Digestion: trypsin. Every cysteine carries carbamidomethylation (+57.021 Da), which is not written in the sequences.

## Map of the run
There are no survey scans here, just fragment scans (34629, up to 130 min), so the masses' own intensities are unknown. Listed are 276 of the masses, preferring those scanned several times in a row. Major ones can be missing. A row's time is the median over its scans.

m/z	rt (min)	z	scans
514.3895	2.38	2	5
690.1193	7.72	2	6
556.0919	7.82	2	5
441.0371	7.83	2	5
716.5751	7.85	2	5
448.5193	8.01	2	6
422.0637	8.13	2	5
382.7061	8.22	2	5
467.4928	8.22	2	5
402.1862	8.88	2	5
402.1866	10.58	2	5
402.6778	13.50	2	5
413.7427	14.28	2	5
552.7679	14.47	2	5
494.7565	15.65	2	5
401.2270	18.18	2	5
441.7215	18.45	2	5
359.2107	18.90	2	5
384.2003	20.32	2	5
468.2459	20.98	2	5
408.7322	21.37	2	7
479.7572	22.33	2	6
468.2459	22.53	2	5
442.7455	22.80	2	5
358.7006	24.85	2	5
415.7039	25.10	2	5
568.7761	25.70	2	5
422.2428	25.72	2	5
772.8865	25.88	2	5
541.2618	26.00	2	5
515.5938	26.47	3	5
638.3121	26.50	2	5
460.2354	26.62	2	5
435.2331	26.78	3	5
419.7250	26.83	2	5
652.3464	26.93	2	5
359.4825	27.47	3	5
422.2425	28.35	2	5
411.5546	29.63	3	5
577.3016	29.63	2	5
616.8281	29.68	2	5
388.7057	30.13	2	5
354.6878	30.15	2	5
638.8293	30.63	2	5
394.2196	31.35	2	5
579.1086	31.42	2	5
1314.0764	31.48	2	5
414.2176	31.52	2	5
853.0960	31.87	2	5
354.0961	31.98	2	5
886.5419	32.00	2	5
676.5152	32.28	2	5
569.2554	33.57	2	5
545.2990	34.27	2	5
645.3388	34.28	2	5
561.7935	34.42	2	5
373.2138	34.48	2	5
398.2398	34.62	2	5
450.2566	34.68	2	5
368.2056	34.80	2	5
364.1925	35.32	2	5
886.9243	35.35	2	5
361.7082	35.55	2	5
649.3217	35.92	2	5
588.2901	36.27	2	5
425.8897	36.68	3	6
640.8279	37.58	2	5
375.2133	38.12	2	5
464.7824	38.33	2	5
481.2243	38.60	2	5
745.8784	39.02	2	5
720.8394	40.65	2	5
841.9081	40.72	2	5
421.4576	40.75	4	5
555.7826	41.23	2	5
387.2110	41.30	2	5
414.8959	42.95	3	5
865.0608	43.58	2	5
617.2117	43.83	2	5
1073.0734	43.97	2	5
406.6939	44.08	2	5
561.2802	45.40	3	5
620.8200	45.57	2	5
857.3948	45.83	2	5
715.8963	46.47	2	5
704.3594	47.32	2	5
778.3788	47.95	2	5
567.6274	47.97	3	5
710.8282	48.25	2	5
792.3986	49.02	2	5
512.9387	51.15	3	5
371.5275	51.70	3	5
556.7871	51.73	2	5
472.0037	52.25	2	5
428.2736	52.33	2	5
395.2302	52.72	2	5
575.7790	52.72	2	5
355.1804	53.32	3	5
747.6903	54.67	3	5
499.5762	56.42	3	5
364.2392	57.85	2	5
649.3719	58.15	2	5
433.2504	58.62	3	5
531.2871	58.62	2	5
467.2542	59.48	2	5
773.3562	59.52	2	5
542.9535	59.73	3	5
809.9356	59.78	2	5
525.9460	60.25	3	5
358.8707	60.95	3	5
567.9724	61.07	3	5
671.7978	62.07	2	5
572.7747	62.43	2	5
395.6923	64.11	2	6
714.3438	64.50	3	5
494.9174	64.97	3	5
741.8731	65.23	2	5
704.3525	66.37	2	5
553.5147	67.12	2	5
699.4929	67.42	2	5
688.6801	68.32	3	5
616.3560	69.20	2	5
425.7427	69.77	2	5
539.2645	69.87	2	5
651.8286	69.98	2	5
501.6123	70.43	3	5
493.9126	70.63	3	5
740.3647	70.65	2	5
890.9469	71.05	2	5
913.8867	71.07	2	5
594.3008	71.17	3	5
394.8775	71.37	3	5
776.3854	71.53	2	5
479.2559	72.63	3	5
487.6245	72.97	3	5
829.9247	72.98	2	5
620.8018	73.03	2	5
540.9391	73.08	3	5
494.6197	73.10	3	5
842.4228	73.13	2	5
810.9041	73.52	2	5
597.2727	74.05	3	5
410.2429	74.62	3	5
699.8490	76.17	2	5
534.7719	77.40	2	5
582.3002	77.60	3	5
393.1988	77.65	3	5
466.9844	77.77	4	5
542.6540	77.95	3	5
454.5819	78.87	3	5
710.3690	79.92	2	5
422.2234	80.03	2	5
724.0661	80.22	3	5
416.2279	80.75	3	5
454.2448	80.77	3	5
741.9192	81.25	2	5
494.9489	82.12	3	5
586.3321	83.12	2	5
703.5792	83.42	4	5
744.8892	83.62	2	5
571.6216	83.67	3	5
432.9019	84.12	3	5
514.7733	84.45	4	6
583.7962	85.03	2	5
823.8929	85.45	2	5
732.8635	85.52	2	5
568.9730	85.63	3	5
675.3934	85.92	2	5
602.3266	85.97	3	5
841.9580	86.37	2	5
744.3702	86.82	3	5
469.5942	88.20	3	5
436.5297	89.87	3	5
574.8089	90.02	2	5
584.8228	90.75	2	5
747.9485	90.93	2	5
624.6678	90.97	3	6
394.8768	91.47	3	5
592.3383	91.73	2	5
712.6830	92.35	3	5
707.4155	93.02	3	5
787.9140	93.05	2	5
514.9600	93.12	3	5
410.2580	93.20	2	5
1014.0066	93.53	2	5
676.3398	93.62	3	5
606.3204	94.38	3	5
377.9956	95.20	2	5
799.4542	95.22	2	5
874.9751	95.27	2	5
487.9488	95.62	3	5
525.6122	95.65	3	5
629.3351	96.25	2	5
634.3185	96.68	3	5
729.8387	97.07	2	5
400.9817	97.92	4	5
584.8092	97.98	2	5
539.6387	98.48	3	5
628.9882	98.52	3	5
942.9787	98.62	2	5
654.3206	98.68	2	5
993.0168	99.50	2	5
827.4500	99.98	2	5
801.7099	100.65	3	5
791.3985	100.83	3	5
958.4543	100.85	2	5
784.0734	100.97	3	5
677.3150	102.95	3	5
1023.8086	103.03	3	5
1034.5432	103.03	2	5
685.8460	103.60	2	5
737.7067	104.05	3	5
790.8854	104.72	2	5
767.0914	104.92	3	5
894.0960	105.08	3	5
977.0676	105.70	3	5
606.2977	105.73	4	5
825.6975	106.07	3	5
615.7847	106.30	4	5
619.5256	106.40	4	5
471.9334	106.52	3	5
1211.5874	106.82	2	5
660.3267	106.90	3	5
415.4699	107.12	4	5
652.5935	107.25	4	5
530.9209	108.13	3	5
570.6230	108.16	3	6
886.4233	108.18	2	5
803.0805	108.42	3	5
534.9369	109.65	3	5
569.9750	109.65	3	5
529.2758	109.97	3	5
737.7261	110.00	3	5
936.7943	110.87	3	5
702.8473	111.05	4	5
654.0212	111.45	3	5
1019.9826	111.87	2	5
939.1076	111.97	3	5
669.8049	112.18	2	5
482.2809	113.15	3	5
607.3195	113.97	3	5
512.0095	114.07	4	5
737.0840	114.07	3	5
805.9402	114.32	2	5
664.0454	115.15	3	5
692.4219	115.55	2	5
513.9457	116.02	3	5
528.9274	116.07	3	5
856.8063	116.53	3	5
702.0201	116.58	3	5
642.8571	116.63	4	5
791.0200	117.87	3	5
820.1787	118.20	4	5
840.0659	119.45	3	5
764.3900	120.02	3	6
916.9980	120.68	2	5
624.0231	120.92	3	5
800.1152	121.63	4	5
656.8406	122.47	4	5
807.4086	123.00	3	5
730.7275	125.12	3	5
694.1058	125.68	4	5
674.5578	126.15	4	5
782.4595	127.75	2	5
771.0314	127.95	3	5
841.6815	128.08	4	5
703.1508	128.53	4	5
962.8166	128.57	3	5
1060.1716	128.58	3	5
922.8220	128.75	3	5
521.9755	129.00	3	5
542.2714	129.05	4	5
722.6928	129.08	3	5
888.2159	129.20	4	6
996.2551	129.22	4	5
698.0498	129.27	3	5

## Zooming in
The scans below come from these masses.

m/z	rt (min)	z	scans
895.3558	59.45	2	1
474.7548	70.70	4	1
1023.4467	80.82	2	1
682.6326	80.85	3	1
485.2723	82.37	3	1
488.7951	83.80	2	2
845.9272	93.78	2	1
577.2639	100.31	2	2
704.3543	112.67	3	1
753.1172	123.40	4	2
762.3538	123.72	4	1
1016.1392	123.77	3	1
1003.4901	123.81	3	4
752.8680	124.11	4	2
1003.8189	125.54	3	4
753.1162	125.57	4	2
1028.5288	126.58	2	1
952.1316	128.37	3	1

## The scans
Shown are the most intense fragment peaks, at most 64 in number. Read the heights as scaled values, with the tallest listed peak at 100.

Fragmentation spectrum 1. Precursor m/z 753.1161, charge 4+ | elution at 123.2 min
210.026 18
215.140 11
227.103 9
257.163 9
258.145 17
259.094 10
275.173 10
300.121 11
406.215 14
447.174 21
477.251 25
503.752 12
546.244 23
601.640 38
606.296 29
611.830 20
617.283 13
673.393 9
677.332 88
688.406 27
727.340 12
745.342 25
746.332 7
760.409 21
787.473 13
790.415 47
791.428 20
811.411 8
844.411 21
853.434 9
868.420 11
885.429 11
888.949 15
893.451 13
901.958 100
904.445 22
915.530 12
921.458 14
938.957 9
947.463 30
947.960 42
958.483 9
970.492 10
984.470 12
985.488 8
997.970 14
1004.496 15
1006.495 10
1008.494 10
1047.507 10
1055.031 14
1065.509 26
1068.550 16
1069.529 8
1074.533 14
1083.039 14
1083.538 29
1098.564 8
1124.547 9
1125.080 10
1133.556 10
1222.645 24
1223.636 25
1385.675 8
Possible identities: {"TSEEVAQVGTISAN(deam)GEKEIGSMIAEAMQK": "very likely"}
Explained peaks: 275.173 [y(2)], 406.215 [y(3)], 477.251 [y(4)], 606.296 [y(5)], 677.332 [y(6)], 790.415 [y(7)], 921.458 [y(8)], 1008.494 [y(9)], 1065.509 [y(10)], 811.411 [y(15)^2], 904.445 [y(17)^2], 947.960 [y(18)^2], 1004.496 [y(19)^2], 1055.031 [y(20)^2], 1083.538 [y(21)^2], 447.174 [b(4)], 546.244 [b(5)], 617.283 [b(6)], 745.342 [b(7)], 844.411 [b(8)], 257.163 [y(2)-H2O], 258.145 [y(2)-NH3], 1047.507 [y(10)-H2O], 938.957 [y(18)-H2O^2], 1074.533 [y(21)-H2O^2], 1124.547 [y(22)-NH3^2], 300.121 [b(3)-H2O], 984.470 [b(10)-H2O], 215.140 [TI internal], 259.094 [EE internal]

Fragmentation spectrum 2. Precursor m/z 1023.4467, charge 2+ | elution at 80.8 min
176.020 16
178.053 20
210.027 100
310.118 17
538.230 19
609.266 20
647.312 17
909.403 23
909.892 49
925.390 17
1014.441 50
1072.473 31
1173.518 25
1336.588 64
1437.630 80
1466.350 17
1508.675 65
Possible identities: {"LDN(deam)GHATYTFYDENTAGR": "very likely"}
Explained peaks: 647.312 [y(6)], 925.390 [y(8)], 1072.473 [y(9)], 1173.518 [y(10)], 1336.588 [y(11)], 1437.630 [y(12)], 1508.675 [y(13)], 909.403 [y(16)^2], 538.230 [b(5)], 609.266 [b(6)], 1014.441 [parent-H2O^2], 310.118 [N(deam)GH internal]

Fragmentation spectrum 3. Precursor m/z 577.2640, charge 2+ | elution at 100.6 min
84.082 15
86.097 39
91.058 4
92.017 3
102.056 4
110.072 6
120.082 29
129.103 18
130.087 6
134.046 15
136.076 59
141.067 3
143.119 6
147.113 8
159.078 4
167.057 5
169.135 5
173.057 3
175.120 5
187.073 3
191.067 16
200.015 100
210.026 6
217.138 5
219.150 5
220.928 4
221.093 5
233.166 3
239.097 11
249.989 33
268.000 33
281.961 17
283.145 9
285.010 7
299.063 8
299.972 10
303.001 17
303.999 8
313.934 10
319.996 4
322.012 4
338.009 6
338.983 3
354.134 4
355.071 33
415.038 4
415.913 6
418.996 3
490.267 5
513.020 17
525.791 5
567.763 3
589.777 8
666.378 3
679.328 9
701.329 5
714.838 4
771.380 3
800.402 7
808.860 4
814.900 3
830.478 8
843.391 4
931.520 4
Possible identities: {"YFKFDVYGD": "near certain"}
Explained peaks: 134.046 [y(1)], 191.067 [y(2)], 354.134 [y(3)], 843.391 [y(7)], 701.329 [b(5)], 800.402 [b(6)], 173.057 [y(2)-H2O], 283.145 [a(2)], 490.267 [KFDV internal], 84.082 [Imm-K-NH3], 120.082 [Imm-F], 136.076 [Imm-Y]

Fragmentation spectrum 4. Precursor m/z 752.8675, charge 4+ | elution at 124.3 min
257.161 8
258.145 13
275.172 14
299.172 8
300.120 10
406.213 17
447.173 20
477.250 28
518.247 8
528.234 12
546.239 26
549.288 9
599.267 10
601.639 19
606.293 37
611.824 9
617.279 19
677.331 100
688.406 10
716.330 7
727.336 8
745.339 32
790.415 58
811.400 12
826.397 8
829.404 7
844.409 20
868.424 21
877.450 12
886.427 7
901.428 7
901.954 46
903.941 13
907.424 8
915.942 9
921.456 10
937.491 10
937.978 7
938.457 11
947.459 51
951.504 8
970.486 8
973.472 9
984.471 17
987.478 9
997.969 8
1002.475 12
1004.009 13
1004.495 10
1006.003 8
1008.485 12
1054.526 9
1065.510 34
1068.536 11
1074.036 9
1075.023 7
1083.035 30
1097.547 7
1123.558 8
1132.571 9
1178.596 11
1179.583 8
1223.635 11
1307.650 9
Against scan 1, the neutral mass is about 0.99 Da lighter. The peaks in common include that scan's y(4), y(5), y(6), y(7), y(8), y(9), y(10) and y(15)^2. Shifted by that mass, divided by the ion's charge: scan 1's y(17)^2 to 903.941, y(18)^2 to 947.459, y(19)^2 to 1004.009, y(20)^2 to 1054.526, y(21)^2 to 1083.035.
Possible identities: {"TSEEVAQVGTISANGEKEIGSMIAEAMQK": "near certain"}
Explained peaks: 275.172 [y(2)], 406.213 [y(3)], 477.250 [y(4)], 606.293 [y(5)], 677.331 [y(6)], 790.415 [y(7)], 921.456 [y(8)], 1008.485 [y(9)], 1065.510 [y(10)], 1178.596 [y(11)], 811.400 [y(15)^2], 868.424 [y(16)^2], 903.941 [y(17)^2], 947.459 [y(18)^2], 1004.009 [y(19)^2], 1054.526 [y(20)^2], 1083.035 [y(21)^2], 1132.571 [y(22)^2], 447.173 [b(4)], 546.239 [b(5)], 617.279 [b(6)], 745.339 [b(7)], 844.409 [b(8)], 901.428 [b(9)], 1002.475 [b(10)], 915.942 [b(18)^2], 257.161 [y(2)-H2O], 258.145 [y(2)-NH3], 938.457 [y(18)-H2O^2], 1074.036 [y(21)-H2O^2], 1123.558 [y(22)-H2O^2], 300.120 [b(3)-H2O], 528.234 [b(5)-H2O], 599.267 [b(6)-H2O], 826.397 [b(8)-H2O], 984.471 [b(10)-H2O], 1097.547 [b(11)-H2O], 907.424 [b(18)-NH3^2], 518.247 [a(5)], 299.172 [VAQ internal]

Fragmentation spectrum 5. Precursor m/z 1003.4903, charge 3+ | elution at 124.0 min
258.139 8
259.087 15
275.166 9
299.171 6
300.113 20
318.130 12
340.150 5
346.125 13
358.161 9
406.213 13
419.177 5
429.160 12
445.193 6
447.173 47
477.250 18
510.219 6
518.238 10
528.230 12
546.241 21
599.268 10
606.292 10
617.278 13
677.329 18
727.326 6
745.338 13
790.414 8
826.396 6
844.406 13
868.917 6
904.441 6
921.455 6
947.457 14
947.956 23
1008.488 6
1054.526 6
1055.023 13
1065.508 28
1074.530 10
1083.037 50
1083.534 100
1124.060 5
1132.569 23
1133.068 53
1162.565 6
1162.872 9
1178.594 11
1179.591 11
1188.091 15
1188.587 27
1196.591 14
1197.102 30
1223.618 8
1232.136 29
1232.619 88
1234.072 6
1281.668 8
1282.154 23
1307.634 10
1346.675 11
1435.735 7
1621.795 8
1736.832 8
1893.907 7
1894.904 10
The same neutral mass as scan 4, in a different charge state and at about the same time. Shared peaks include scan 4's y(8), y(9), y(10), y(11), y(18)^2, y(20)^2, y(21)^2 and y(22)^2.
Possible identities: {"TSEEVAQVGTISANGEKEIGSMIAEAMQK": "near certain"}
Explained peaks: 406.213 [y(3)], 477.250 [y(4)], 606.292 [y(5)], 677.329 [y(6)], 790.414 [y(7)], 921.455 [y(8)], 1008.488 [y(9)], 1065.508 [y(10)], 1178.594 [y(11)], 1307.634 [y(12)], 1435.735 [y(13)], 1621.795 [y(15)], 1893.907 [y(18)], 947.457 [y(18)^2], 1054.526 [y(20)^2], 1083.037 [y(21)^2], 1132.569 [y(22)^2], 1196.591 [y(23)^2], 318.130 [b(3)], 447.173 [b(4)], 546.241 [b(5)], 617.278 [b(6)], 745.338 [b(7)], 844.406 [b(8)], 1074.530 [y(21)-NH3^2], 1124.060 [y(22)-NH3^2], 1188.091 [y(23)-NH3^2], 429.160 [b(4)-H2O], 528.230 [b(5)-H2O], 599.268 [b(6)-H2O], 727.326 [b(7)-H2O], 826.396 [b(8)-H2O], 419.177 [a(4)], 299.171 [VAQ internal], 340.150 [EEV-H2O internal], 346.125 [SEE internal], 358.161 [EEV internal], 445.193 [SEEV internal], 947.956 [y(18)^2 13C], 1055.023 [y(20)^2 13C], 1083.534 [y(21)^2 13C], 1133.068 [y(22)^2 13C], 1179.591 [y(11) 13C], 1188.587 [y(23)-NH3^2 13C], 1197.102 [y(23)^2 13C], 1894.904 [y(18) 13C]

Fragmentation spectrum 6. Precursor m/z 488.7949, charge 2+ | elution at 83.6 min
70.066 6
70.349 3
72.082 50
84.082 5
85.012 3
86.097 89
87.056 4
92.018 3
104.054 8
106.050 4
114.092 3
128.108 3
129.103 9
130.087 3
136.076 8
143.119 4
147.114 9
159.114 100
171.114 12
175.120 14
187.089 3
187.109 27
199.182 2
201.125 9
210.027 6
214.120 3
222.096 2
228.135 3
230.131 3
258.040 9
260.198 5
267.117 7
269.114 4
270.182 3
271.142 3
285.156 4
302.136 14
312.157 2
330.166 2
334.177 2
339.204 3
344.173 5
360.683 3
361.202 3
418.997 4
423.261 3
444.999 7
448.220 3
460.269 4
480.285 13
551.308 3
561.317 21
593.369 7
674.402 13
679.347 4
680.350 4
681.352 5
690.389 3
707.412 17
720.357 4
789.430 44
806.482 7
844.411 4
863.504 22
Possible identities: {"LGVNLGYLK": "near certain"}
Explained peaks: 147.114 [y(1)], 260.198 [y(2)], 423.261 [y(3)], 480.285 [y(4)], 593.369 [y(5)], 707.412 [y(6)], 806.482 [y(7)], 863.504 [y(8)], 171.114 [b(2)], 270.182 [b(3)], 129.103 [y(1)-H2O], 130.087 [y(1)-NH3], 690.389 [y(6)-NH3], 143.119 [a(2)], 271.142 [GVN internal], 285.156 [NLG internal], 334.177 [LGY internal], 448.220 [NLGY internal], 72.082 [Imm-V], 84.082 [Imm-K-NH3], 86.097 [Imm-L/I], 87.056 [Imm-N], 136.076 [Imm-Y]
Likely interfering peptide: SVDITVWR, charge 2, m/z 488.27; its peaks: 175.120 [y(1)], 187.109 [b(2)], 302.136 [b(3)], 361.202 [y(2)], 460.269 [y(3)], 561.317 [y(4)], 674.402 [y(5)], 789.430 [y(6)]

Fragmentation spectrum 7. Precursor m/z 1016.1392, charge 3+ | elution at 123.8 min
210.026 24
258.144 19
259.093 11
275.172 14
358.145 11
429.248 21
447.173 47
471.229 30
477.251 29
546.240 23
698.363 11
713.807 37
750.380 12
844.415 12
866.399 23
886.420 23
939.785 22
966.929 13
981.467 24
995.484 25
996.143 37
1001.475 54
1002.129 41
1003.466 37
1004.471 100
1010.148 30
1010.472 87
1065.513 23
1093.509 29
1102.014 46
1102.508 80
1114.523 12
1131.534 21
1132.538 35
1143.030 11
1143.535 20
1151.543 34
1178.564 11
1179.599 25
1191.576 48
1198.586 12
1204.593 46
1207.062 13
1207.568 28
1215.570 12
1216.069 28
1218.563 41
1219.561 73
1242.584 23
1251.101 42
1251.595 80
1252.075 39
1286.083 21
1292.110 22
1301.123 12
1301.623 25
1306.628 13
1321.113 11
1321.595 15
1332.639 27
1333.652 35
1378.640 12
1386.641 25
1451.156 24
Possible identities: {"TSEEVAQVGTISANGEKEIGSMIAEAMQK, carrying a calcium ion in place of two protons (+37.947 Da) at an undetermined site": "toss-up"}
Explained peaks: 275.172 [y(2)], 477.251 [y(4)], 1065.513 [y(10)], 1102.014 [y(21)^2], 1151.543 [y(22)^2], 1215.570 [y(23)^2], 1251.101 [y(24)^2], 447.173 [b(4)], 546.240 [b(5)], 844.415 [b(8)], 1321.113 [b(26)^2], 1386.641 [b(27)^2], 258.144 [y(2)-NH3], 1093.509 [y(21)-NH3^2], 1143.030 [y(22)-NH3^2], 1207.062 [y(23)-NH3^2], 1242.584 [y(24)-NH3^2], 1292.110 [y(25)-NH3^2], 1010.148 [parent-H2O^3], 1010.472 [parent-NH3^3], 1102.508 [y(21)^2 13C], 1143.535 [y(22)-NH3^2 13C], 1207.568 [y(23)-NH3^2 13C], 1216.069 [y(23)^2 13C], 1251.595 [y(24)^2 13C]

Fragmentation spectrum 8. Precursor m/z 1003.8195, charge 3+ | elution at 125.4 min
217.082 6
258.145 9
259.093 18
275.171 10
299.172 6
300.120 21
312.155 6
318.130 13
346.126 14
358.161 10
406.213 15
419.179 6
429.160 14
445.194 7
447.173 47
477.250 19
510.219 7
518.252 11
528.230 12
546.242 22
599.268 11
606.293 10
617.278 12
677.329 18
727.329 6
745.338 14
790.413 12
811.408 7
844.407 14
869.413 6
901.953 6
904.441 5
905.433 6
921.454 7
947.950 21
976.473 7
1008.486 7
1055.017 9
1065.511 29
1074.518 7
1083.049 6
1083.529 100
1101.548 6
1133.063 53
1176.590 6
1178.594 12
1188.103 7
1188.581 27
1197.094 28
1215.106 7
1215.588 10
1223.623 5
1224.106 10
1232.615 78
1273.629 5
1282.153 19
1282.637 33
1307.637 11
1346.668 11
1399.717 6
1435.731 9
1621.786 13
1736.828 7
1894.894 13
The same neutral mass as scan 1, at another charge, but 2 min later. Recurring here: that scan's y(8), y(9), y(10), y(15)^2, y(17)^2, y(18)^2, y(20)^2 and y(21)^2.
Possible identities: {"TSEEVAQVGTISAN(deam)GEKEIGSMIAEAMQK": "near certain"}
Explained peaks: 275.171 [y(2)], 406.213 [y(3)], 477.250 [y(4)], 606.293 [y(5)], 677.329 [y(6)], 790.413 [y(7)], 921.454 [y(8)], 1008.486 [y(9)], 1065.511 [y(10)], 1178.594 [y(11)], 1307.637 [y(12)], 1435.731 [y(13)], 1621.786 [y(15)], 811.408 [y(15)^2], 1736.828 [y(16)], 904.441 [y(17)^2], 1894.894 [y(18)], 947.950 [y(18)^2], 1055.017 [y(20)^2], 1083.529 [y(21)^2], 1133.063 [y(22)^2], 1197.094 [y(23)^2], 1232.615 [y(24)^2], 1282.153 [y(25)^2], 1346.668 [y(26)^2], 318.130 [b(3)], 447.173 [b(4)], 546.242 [b(5)], 617.278 [b(6)], 745.338 [b(7)], 844.407 [b(8)], 1273.629 [b(13)], 258.145 [y(2)-NH3], 1074.518 [y(21)-H2O^2], 1188.581 [y(23)-NH3^2], 1224.106 [y(24)-NH3^2], 300.120 [b(3)-H2O], 429.160 [b(4)-H2O], 528.230 [b(5)-H2O], 599.268 [b(6)-H2O], 727.329 [b(7)-H2O], 419.179 [a(4)], 217.082 [SE internal], 259.093 [EE internal], 299.172 [VAQ internal], 346.126 [SEE internal], 358.161 [EEV internal], 445.194 [SEEV internal]

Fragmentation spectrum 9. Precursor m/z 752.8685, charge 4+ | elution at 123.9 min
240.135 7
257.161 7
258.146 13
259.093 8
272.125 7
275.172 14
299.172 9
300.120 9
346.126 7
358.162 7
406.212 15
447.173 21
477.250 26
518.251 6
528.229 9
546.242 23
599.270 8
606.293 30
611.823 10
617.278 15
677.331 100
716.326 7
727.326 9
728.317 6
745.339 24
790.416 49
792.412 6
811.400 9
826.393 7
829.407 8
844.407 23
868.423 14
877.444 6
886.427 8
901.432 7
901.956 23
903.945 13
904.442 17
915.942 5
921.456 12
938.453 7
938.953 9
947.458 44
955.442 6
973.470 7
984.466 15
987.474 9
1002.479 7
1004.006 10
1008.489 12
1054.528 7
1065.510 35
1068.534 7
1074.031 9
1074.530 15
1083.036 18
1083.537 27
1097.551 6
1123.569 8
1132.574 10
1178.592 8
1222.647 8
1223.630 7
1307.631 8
Same precursor as scan 4 and at about the same time. The peaks in common include that scan's y(15)^2, y(16)^2, y(17)^2, y(18)^2, y(19)^2, y(20)^2, y(21)^2 and y(22)^2.
Possible identities: {"TSEEVAQVGTISANGEKEIGSMIAEAMQK": "near certain"}
Explained peaks: 275.172 [y(2)], 406.212 [y(3)], 477.250 [y(4)], 606.293 [y(5)], 677.331 [y(6)], 790.416 [y(7)], 921.456 [y(8)], 1008.489 [y(9)], 1065.510 [y(10)], 1178.592 [y(11)], 1307.631 [y(12)], 811.400 [y(15)^2], 868.423 [y(16)^2], 903.945 [y(17)^2], 947.458 [y(18)^2], 1004.006 [y(19)^2], 1054.528 [y(20)^2], 1083.036 [y(21)^2], 1132.574 [y(22)^2], 447.173 [b(4)], 546.242 [b(5)], 617.278 [b(6)], 745.339 [b(7)], 844.407 [b(8)], 901.432 [b(9)], 1002.479 [b(10)], 915.942 [b(18)^2], 257.161 [y(2)-H2O], 258.146 [y(2)-NH3], 938.453 [y(18)-H2O^2], 938.953 [y(18)-NH3^2], 1074.031 [y(21)-H2O^2], 1074.530 [y(21)-NH3^2], 1123.569 [y(22)-H2O^2], 300.120 [b(3)-H2O], 528.229 [b(5)-H2O], 599.270 [b(6)-H2O], 727.326 [b(7)-H2O], 728.317 [b(7)-NH3], 826.393 [b(8)-H2O], 984.466 [b(10)-H2O], 1097.551 [b(11)-H2O], 518.251 [a(5)], 259.093 [EE internal], 272.125 [AEA internal], 299.172 [VAQ internal], 346.126 [SEE internal], 358.162 [EEV internal], 904.442 [y(17)^2 13C], 1083.537 [y(21)^2 13C]

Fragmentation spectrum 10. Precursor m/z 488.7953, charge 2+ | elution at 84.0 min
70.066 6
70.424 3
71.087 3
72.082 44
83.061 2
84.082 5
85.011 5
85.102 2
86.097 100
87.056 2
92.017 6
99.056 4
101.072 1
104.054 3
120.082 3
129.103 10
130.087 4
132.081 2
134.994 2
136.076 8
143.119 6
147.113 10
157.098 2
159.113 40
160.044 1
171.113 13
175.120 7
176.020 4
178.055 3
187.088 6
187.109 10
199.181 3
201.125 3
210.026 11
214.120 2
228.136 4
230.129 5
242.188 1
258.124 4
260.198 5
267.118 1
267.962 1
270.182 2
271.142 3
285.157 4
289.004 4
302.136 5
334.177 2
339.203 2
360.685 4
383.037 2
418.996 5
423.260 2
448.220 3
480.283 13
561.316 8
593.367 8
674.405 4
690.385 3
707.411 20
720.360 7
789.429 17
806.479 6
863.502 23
Same precursor as scan 6 and at about the same time. Shared peaks include scan 6's y(1), y(2), y(3), y(4), y(5), y(6), y(7) and y(8).
Possible identities: {"LGVNLGYLK": "near certain"}
Explained peaks: 147.113 [y(1)], 260.198 [y(2)], 423.260 [y(3)], 480.283 [y(4)], 593.367 [y(5)], 707.411 [y(6)], 806.479 [y(7)], 863.502 [y(8)], 171.113 [b(2)], 270.182 [b(3)], 129.103 [y(1)-H2O], 130.087 [y(1)-NH3], 690.385 [y(6)-NH3], 143.119 [a(2)], 242.188 [a(3)], 157.098 [GV internal], 214.120 [VN internal], 228.136 [NL internal], 271.142 [GVN internal], 285.157 [NLG internal], 334.177 [LGY internal], 448.220 [NLGY internal], 72.082 [Imm-V], 84.082 [Imm-K-NH3], 86.097 [Imm-L/I], 87.056 [Imm-N], 136.076 [Imm-Y]
Likely interfering peptide: SVDITVWR, charge 2, m/z 488.27; its peaks: 175.120 [y(1)], 187.109 [b(2)], 302.136 [b(3)], 561.316 [y(4)], 674.405 [y(5)], 789.429 [y(6)]

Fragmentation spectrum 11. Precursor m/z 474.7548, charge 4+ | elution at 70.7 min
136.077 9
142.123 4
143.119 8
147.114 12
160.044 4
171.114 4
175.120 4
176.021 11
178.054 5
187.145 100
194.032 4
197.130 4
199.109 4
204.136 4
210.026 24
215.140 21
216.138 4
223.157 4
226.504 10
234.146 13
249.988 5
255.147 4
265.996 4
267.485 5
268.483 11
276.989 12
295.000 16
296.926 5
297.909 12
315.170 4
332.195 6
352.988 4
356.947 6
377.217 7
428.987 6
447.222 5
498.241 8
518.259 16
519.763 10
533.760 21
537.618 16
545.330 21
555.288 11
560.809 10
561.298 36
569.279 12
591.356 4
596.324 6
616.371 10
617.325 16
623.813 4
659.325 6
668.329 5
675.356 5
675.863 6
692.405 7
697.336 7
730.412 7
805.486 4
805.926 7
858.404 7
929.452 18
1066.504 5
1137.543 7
Possible identities: {"TIAPSRPAYADHAPTISK": "very likely"}
Explained peaks: 147.114 [y(1)], 234.146 [y(2)], 545.330 [y(5)], 616.371 [y(6)], 377.217 [y(7)^2], 805.926 [y(15)^2], 537.618 [y(15)^3], 561.298 [y(16)^3], 215.140 [b(2)], 216.138 [y(2)-H2O], 197.130 [b(2)-H2O], 187.145 [a(2)], 136.077 [Imm-Y]

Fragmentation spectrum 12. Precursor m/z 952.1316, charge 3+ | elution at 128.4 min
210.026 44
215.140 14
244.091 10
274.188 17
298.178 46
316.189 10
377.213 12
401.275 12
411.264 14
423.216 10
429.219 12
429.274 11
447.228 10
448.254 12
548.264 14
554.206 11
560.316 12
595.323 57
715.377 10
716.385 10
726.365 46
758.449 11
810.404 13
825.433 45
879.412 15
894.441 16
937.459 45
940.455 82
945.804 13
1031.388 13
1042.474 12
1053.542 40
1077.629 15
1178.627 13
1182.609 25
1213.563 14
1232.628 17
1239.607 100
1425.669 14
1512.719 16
Possible identities: {"ITTIMPLPEDETSWGELDVMFATTR with an M+1 precursor": "near certain"}
Explained peaks: 377.213 [y(3)], 448.254 [y(4)], 595.323 [y(5)], 726.365 [y(6)], 825.433 [y(7)], 940.455 [y(8)], 1053.542 [y(9)], 1239.607 [y(11)], 1512.719 [y(13)], 1042.474 [y(18)^2], 215.140 [b(2)], 316.189 [b(3)], 429.274 [b(4)], 560.316 [b(5)], 298.178 [b(3)-H2O], 411.264 [b(4)-H2O], 401.275 [a(4)], 945.804 [parent-H2O^3], 447.228 [TTIM internal]

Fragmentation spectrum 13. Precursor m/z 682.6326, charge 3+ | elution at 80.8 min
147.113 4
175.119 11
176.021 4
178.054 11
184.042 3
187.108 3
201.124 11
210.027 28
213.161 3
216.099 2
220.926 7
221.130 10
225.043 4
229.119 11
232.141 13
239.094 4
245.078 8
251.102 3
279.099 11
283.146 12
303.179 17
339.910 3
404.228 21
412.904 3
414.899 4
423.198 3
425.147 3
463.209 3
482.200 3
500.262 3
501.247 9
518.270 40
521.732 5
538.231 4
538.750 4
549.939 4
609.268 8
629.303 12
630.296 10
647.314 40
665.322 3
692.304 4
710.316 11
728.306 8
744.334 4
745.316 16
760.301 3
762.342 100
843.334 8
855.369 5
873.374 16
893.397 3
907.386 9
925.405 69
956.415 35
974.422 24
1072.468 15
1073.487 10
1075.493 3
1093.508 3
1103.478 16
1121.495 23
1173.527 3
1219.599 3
The same neutral mass as scan 2, at another charge and at about the same time. The peaks in common include scan 2's b(5), b(6), y(6), y(8), y(9) and y(10).
Possible identities: {"LDN(deam)GHATYTFYDENTAGR": "very likely"}
Explained peaks: 175.119 [y(1)], 232.141 [y(2)], 303.179 [y(3)], 404.228 [y(4)], 518.270 [y(5)], 647.314 [y(6)], 762.342 [y(7)], 925.405 [y(8)], 463.209 [y(8)^2], 1072.468 [y(9)], 1173.527 [y(10)], 229.119 [b(2)], 538.231 [b(5)], 609.268 [b(6)], 710.316 [b(7)], 873.374 [b(8)], 974.422 [b(9)], 1121.495 [b(10)], 500.262 [y(5)-H2O], 501.247 [y(5)-NH3], 629.303 [y(6)-H2O], 630.296 [y(6)-NH3], 744.334 [y(7)-H2O], 745.316 [y(7)-NH3], 907.386 [y(8)-H2O], 692.304 [b(7)-H2O], 855.369 [b(8)-H2O], 956.415 [b(9)-H2O], 1103.478 [b(10)-H2O], 201.124 [a(2)], 1093.508 [a(10)], 216.099 [NT internal], 245.078 [DE internal], 251.102 [YD-CO internal], 279.099 [YD internal]

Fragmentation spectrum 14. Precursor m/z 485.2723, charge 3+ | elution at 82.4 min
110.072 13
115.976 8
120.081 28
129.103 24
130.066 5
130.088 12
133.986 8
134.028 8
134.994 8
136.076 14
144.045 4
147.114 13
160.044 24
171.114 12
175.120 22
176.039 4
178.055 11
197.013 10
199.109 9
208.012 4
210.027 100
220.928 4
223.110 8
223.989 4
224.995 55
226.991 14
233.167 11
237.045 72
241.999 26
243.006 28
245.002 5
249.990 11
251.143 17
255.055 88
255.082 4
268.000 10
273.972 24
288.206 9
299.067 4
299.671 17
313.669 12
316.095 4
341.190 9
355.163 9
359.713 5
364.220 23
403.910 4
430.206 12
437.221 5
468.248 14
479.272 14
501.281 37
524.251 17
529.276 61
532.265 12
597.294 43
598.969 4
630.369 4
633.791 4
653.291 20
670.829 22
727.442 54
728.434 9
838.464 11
Possible identities: {"SREGVPTPQEILK": "very likely"}
Explained peaks: 147.114 [y(1)], 727.442 [y(6)], 364.220 [y(6)^2], 430.206 [b(4)], 529.276 [b(5)], 313.669 [b(6)^2], 129.103 [y(1)-H2O], 130.088 [y(1)-NH3], 532.265 [b(10)-H2O^2], 501.281 [a(5)], 479.272 [parent-H2O^3]

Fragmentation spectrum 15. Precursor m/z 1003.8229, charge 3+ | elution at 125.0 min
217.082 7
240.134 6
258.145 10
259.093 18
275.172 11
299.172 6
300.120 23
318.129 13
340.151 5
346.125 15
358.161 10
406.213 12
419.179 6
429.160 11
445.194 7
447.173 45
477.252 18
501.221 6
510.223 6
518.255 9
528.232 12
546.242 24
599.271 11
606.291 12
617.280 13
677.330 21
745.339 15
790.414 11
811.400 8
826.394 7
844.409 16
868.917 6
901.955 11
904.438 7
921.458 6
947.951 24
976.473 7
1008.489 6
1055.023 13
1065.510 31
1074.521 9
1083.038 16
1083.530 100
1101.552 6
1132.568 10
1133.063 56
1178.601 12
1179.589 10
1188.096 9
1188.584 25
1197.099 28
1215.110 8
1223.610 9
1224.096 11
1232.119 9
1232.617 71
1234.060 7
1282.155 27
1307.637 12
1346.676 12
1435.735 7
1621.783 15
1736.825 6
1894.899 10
The same precursor as scan 8 and at about the same time. The peaks in common include that scan's y(18)^2, y(20)^2, y(21)^2, y(22)^2, y(23)^2, y(24)^2, y(25)^2 and y(26)^2.
Possible identities: {"TSEEVAQVGTISAN(deam)GEKEIGSMIAEAMQK": "near certain"}
Explained peaks: 275.172 [y(2)], 406.213 [y(3)], 477.252 [y(4)], 606.291 [y(5)], 677.330 [y(6)], 790.414 [y(7)], 921.458 [y(8)], 1008.489 [y(9)], 1065.510 [y(10)], 1178.601 [y(11)], 1307.637 [y(12)], 1435.735 [y(13)], 1621.783 [y(15)], 811.400 [y(15)^2], 1736.825 [y(16)], 868.917 [y(16)^2], 904.438 [y(17)^2], 1894.899 [y(18)], 947.951 [y(18)^2], 1055.023 [y(20)^2], 1083.530 [y(21)^2], 1133.063 [y(22)^2], 1197.099 [y(23)^2], 1232.617 [y(24)^2], 1282.155 [y(25)^2], 1346.676 [y(26)^2], 318.129 [b(3)], 447.173 [b(4)], 546.242 [b(5)], 617.280 [b(6)], 745.339 [b(7)], 844.409 [b(8)], 258.145 [y(2)-NH3], 1074.521 [y(21)-H2O^2], 1188.096 [y(23)-H2O^2], 1188.584 [y(23)-NH3^2], 1223.610 [y(24)-H2O^2], 1224.096 [y(24)-NH3^2], 300.120 [b(3)-H2O], 429.160 [b(4)-H2O], 528.232 [b(5)-H2O], 599.271 [b(6)-H2O], 826.394 [b(8)-H2O], 419.179 [a(4)], 217.082 [SE internal], 259.093 [EE internal], 299.172 [VAQ internal], 340.151 [EEV-H2O internal], 346.125 [SEE internal], 358.161 [EEV internal], 445.194 [SEEV internal]

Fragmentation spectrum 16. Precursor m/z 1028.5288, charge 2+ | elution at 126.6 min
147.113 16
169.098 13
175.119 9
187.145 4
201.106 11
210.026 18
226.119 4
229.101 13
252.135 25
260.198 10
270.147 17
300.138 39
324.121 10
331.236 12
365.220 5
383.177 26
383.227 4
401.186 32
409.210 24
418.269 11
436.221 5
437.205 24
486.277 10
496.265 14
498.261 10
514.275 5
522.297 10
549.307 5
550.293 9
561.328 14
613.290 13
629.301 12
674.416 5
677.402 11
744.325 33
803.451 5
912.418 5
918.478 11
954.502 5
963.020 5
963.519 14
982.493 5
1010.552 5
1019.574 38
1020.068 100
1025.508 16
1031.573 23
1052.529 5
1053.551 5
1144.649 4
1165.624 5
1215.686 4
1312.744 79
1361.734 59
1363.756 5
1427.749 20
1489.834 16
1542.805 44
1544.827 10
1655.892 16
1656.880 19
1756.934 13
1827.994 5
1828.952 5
Possible identities: {"MPATIDDPAILDEITEALK": "near certain"}
Explained peaks: 147.113 [y(1)], 260.198 [y(2)], 331.236 [y(3)], 561.328 [y(5)], 674.416 [y(6)], 803.451 [y(7)], 918.478 [y(8)], 1031.573 [y(9)], 1144.649 [y(10)], 1215.686 [y(11)], 1312.744 [y(12)], 1427.749 [y(13)], 1542.805 [y(14)], 1655.892 [y(15)], 1756.934 [y(16)], 1827.994 [y(17)], 963.020 [y(18)^2], 229.101 [b(2)], 300.138 [b(3)], 401.186 [b(4)], 514.275 [b(5)], 629.301 [b(6)], 744.325 [b(7)], 912.418 [b(9)], 1025.508 [b(10)], 954.502 [y(18)-NH3^2], 383.177 [b(4)-H2O], 496.265 [b(5)-H2O], 201.106 [a(2)], 486.277 [a(5)], 169.098 [PA internal], 252.135 [PAT-H2O internal], 270.147 [PAT internal], 498.261 [PATID internal], 613.290 [PATIDD internal]

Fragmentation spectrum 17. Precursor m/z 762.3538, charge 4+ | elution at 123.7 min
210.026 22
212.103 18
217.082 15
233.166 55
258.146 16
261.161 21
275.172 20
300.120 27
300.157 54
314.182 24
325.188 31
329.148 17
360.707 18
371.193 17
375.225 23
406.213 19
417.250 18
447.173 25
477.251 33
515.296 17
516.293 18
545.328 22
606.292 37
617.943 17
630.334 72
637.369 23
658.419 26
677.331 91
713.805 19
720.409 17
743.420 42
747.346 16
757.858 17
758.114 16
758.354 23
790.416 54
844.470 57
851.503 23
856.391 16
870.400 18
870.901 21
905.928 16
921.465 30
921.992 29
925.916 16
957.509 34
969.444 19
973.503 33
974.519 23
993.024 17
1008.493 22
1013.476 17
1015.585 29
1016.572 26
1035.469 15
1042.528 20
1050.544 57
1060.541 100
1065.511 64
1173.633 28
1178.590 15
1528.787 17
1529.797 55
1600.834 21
Possible identities: {"TSEEVAQVGTISANGEKEIGSMIAEAMQK, carrying a calcium ion in place of two protons (+37.947 Da) at an undetermined site": "toss-up"}
Explained peaks: 275.172 [y(2)], 406.213 [y(3)], 477.251 [y(4)], 606.292 [y(5)], 677.331 [y(6)], 790.416 [y(7)], 921.465 [y(8)], 1008.493 [y(9)], 1065.511 [y(10)], 1178.590 [y(11)], 447.173 [b(4)], 870.400 [b(17)^2], 258.146 [y(2)-NH3], 300.120 [b(3)-H2O], 925.916 [b(18)-H2O^2], 757.858 [parent-H2O^4], 300.157 [EVA internal], 758.114 [parent-H2O^4 13C], 870.901 [b(17)^2 13C]

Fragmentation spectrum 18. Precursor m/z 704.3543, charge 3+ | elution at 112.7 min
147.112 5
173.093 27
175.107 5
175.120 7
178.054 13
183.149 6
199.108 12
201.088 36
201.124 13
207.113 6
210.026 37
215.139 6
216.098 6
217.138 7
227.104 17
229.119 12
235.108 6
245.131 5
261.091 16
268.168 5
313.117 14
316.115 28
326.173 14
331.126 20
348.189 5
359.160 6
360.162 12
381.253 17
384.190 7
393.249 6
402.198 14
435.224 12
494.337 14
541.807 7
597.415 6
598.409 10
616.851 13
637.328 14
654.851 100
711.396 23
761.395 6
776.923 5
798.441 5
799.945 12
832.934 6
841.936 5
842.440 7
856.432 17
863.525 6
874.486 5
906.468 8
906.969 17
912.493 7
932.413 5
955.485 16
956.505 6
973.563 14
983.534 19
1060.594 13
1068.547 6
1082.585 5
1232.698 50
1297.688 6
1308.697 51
Possible identities: {"AGSDVEMIPEVANHLISSGGK": "near certain"}
Explained peaks: 147.112 [y(1)], 348.189 [y(4)], 435.224 [y(5)], 798.441 [y(8)], 912.493 [y(9)], 983.534 [y(10)], 1082.585 [y(11)], 541.807 [y(11)^2], 1308.697 [y(13)], 654.851 [y(13)^2], 711.396 [y(14)^2], 776.923 [y(15)^2], 216.098 [b(3)], 331.126 [b(4)], 832.934 [y(16)-NH3^2], 313.117 [b(4)-H2O], 326.173 [PEV internal], 359.160 [GSDV internal], 360.162 [VEM internal]

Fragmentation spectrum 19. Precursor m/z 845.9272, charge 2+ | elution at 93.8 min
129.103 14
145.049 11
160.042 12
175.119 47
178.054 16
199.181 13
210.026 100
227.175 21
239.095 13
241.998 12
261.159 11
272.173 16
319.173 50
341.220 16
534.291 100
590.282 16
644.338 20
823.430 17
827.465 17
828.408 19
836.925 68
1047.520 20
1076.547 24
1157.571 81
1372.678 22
Possible identities: no reliable match

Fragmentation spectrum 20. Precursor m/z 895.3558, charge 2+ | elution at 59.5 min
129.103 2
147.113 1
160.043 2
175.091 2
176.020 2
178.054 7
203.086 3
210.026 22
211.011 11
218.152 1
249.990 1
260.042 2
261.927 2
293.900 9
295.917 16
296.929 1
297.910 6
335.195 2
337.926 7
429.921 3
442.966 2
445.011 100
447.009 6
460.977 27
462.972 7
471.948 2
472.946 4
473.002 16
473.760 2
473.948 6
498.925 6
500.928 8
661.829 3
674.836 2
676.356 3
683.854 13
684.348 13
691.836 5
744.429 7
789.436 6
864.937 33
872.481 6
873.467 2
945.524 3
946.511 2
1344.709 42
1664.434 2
Possible identities: none found

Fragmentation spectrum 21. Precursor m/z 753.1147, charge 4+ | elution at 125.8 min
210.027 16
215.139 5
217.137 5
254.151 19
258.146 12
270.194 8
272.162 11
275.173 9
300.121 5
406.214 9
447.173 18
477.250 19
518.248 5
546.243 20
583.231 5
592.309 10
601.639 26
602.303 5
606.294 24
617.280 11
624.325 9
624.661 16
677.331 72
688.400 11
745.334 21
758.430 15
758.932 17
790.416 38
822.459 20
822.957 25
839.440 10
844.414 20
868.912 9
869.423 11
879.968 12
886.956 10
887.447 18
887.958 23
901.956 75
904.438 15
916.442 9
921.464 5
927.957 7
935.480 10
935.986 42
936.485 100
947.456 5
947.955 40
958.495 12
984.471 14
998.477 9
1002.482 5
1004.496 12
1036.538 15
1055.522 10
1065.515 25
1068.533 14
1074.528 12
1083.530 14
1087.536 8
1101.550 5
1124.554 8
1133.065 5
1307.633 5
Same precursor as scan 1, but 3 min later. Shared peaks include that scan's y(6), y(7), y(8), y(10), y(17)^2, y(18)^2, y(19)^2 and y(21)^2.
Possible identities: {"TSEEVAQVGTISAN(deam)GEKEIGSMIAEAMQK": "very likely"}
Explained peaks: 275.173 [y(2)], 406.214 [y(3)], 477.250 [y(4)], 606.294 [y(5)], 677.331 [y(6)], 790.416 [y(7)], 921.464 [y(8)], 1065.515 [y(10)], 1307.633 [y(12)], 868.912 [y(16)^2], 904.438 [y(17)^2], 947.955 [y(18)^2], 1004.496 [y(19)^2], 1083.530 [y(21)^2], 1133.065 [y(22)^2], 447.173 [b(4)], 546.243 [b(5)], 617.280 [b(6)], 745.334 [b(7)], 844.414 [b(8)], 1002.482 [b(10)], 916.442 [b(18)^2], 258.146 [y(2)-NH3], 1074.528 [y(21)-H2O^2], 1124.554 [y(22)-NH3^2], 300.121 [b(3)-H2O], 984.471 [b(10)-H2O], 518.248 [a(5)], 215.139 [TI internal], 254.151 [GTI-H2O internal], 272.162 [GTI internal]

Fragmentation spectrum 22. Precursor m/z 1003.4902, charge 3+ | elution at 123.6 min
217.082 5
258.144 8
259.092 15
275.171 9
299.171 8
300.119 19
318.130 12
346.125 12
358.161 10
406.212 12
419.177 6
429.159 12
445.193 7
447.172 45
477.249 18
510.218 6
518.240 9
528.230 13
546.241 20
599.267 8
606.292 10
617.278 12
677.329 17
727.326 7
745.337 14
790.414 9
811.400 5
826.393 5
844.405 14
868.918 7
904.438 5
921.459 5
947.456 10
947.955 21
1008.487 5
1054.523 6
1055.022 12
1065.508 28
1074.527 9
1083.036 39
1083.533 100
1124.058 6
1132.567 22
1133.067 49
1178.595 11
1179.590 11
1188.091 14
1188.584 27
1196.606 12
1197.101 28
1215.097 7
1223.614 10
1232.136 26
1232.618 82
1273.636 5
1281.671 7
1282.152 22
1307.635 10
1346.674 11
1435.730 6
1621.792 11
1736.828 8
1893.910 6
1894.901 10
Same precursor as scan 5 and at about the same time. Shared peaks include scan 5's y(13), y(15), y(18), y(18)^2, y(20)^2, y(21)^2, y(22)^2 and y(23)^2.
Possible identities: {"TSEEVAQVGTISANGEKEIGSMIAEAMQK": "near certain"}
Explained peaks: 275.171 [y(2)], 406.212 [y(3)], 477.249 [y(4)], 606.292 [y(5)], 677.329 [y(6)], 790.414 [y(7)], 921.459 [y(8)], 1008.487 [y(9)], 1065.508 [y(10)], 1178.595 [y(11)], 1307.635 [y(12)], 1435.730 [y(13)], 1621.792 [y(15)], 811.400 [y(15)^2], 1893.910 [y(18)], 947.456 [y(18)^2], 1054.523 [y(20)^2], 1083.036 [y(21)^2], 1132.567 [y(22)^2], 1196.606 [y(23)^2], 318.130 [b(3)], 447.172 [b(4)], 546.241 [b(5)], 617.278 [b(6)], 745.337 [b(7)], 844.405 [b(8)], 1273.636 [b(13)], 258.144 [y(2)-NH3], 1074.527 [y(21)-NH3^2], 1124.058 [y(22)-NH3^2], 1188.091 [y(23)-NH3^2], 300.119 [b(3)-H2O], 429.159 [b(4)-H2O], 528.230 [b(5)-H2O], 599.267 [b(6)-H2O], 727.326 [b(7)-H2O], 826.393 [b(8)-H2O], 419.177 [a(4)], 217.082 [SE internal], 259.092 [EE internal], 299.171 [VAQ internal], 346.125 [SEE internal], 358.161 [EEV internal], 445.193 [SEEV internal], 947.955 [y(18)^2 13C], 1055.022 [y(20)^2 13C], 1083.533 [y(21)^2 13C], 1133.067 [y(22)^2 13C], 1179.590 [y(11) 13C], 1188.584 [y(23)-NH3^2 13C], 1197.101 [y(23)^2 13C], 1894.901 [y(18) 13C]

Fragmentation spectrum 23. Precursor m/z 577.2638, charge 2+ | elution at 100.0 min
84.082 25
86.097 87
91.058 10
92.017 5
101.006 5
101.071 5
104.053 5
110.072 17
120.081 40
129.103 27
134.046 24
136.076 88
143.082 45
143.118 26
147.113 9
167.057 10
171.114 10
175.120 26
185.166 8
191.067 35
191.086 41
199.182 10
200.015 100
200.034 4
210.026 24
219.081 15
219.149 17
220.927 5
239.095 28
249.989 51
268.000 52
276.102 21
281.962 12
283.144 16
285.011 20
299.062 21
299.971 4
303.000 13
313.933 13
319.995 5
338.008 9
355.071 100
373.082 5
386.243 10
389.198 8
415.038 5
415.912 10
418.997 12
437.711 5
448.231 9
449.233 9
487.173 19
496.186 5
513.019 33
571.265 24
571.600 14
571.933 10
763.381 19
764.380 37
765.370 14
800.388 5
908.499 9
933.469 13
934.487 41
The same precursor as scan 3. The peaks in common include that scan's b(6), y(1) and y(2).
Possible identities: {"YFKFDVYGD": "very likely"}
Explained peaks: 134.046 [y(1)], 191.067 [y(2)], 800.388 [b(6)], 283.144 [a(2)], 84.082 [Imm-K-NH3], 120.081 [Imm-F], 136.076 [Imm-Y]

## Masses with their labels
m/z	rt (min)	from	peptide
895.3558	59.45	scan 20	unknown
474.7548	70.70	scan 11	TIAPSRPAYADHAPTISK
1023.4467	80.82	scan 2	LDN(deam)GHATYTFYDENTAGR
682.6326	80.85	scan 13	LDN(deam)GHATYTFYDENTAGR
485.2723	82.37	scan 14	SREGVPTPQEILK
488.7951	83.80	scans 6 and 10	LGVNLGYLK
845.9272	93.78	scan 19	unknown
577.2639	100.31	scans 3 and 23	YFKFDVYGD
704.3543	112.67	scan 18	AGSDVEMIPEVANHLISSGGK
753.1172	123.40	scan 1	TSEEVAQVGTISAN(deam)GEKEIGSMIAEAMQK
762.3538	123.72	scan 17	TSEEVAQVGTISANGEKEIGSMIAEAMQK, carrying a calcium ion in place of two protons (+37.947 Da) at an undetermined site (only a guess)
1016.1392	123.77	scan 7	TSEEVAQVGTISANGEKEIGSMIAEAMQK with a calcium ion in place of two protons (+37.947 Da); the site is not settled (only a guess)
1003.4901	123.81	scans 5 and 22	TSEEVAQVGTISANGEKEIGSMIAEAMQK
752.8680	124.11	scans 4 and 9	TSEEVAQVGTISANGEKEIGSMIAEAMQK
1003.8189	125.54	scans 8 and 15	TSEEVAQVGTISAN(deam)GEKEIGSMIAEAMQK
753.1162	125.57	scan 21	TSEEVAQVGTISAN(deam)GEKEIGSMIAEAMQK
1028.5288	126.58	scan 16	MPATIDDPAILDEITEALK
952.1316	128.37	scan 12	ITTIMPLPEDETSWGELDVMFATTR with an M+1 precursor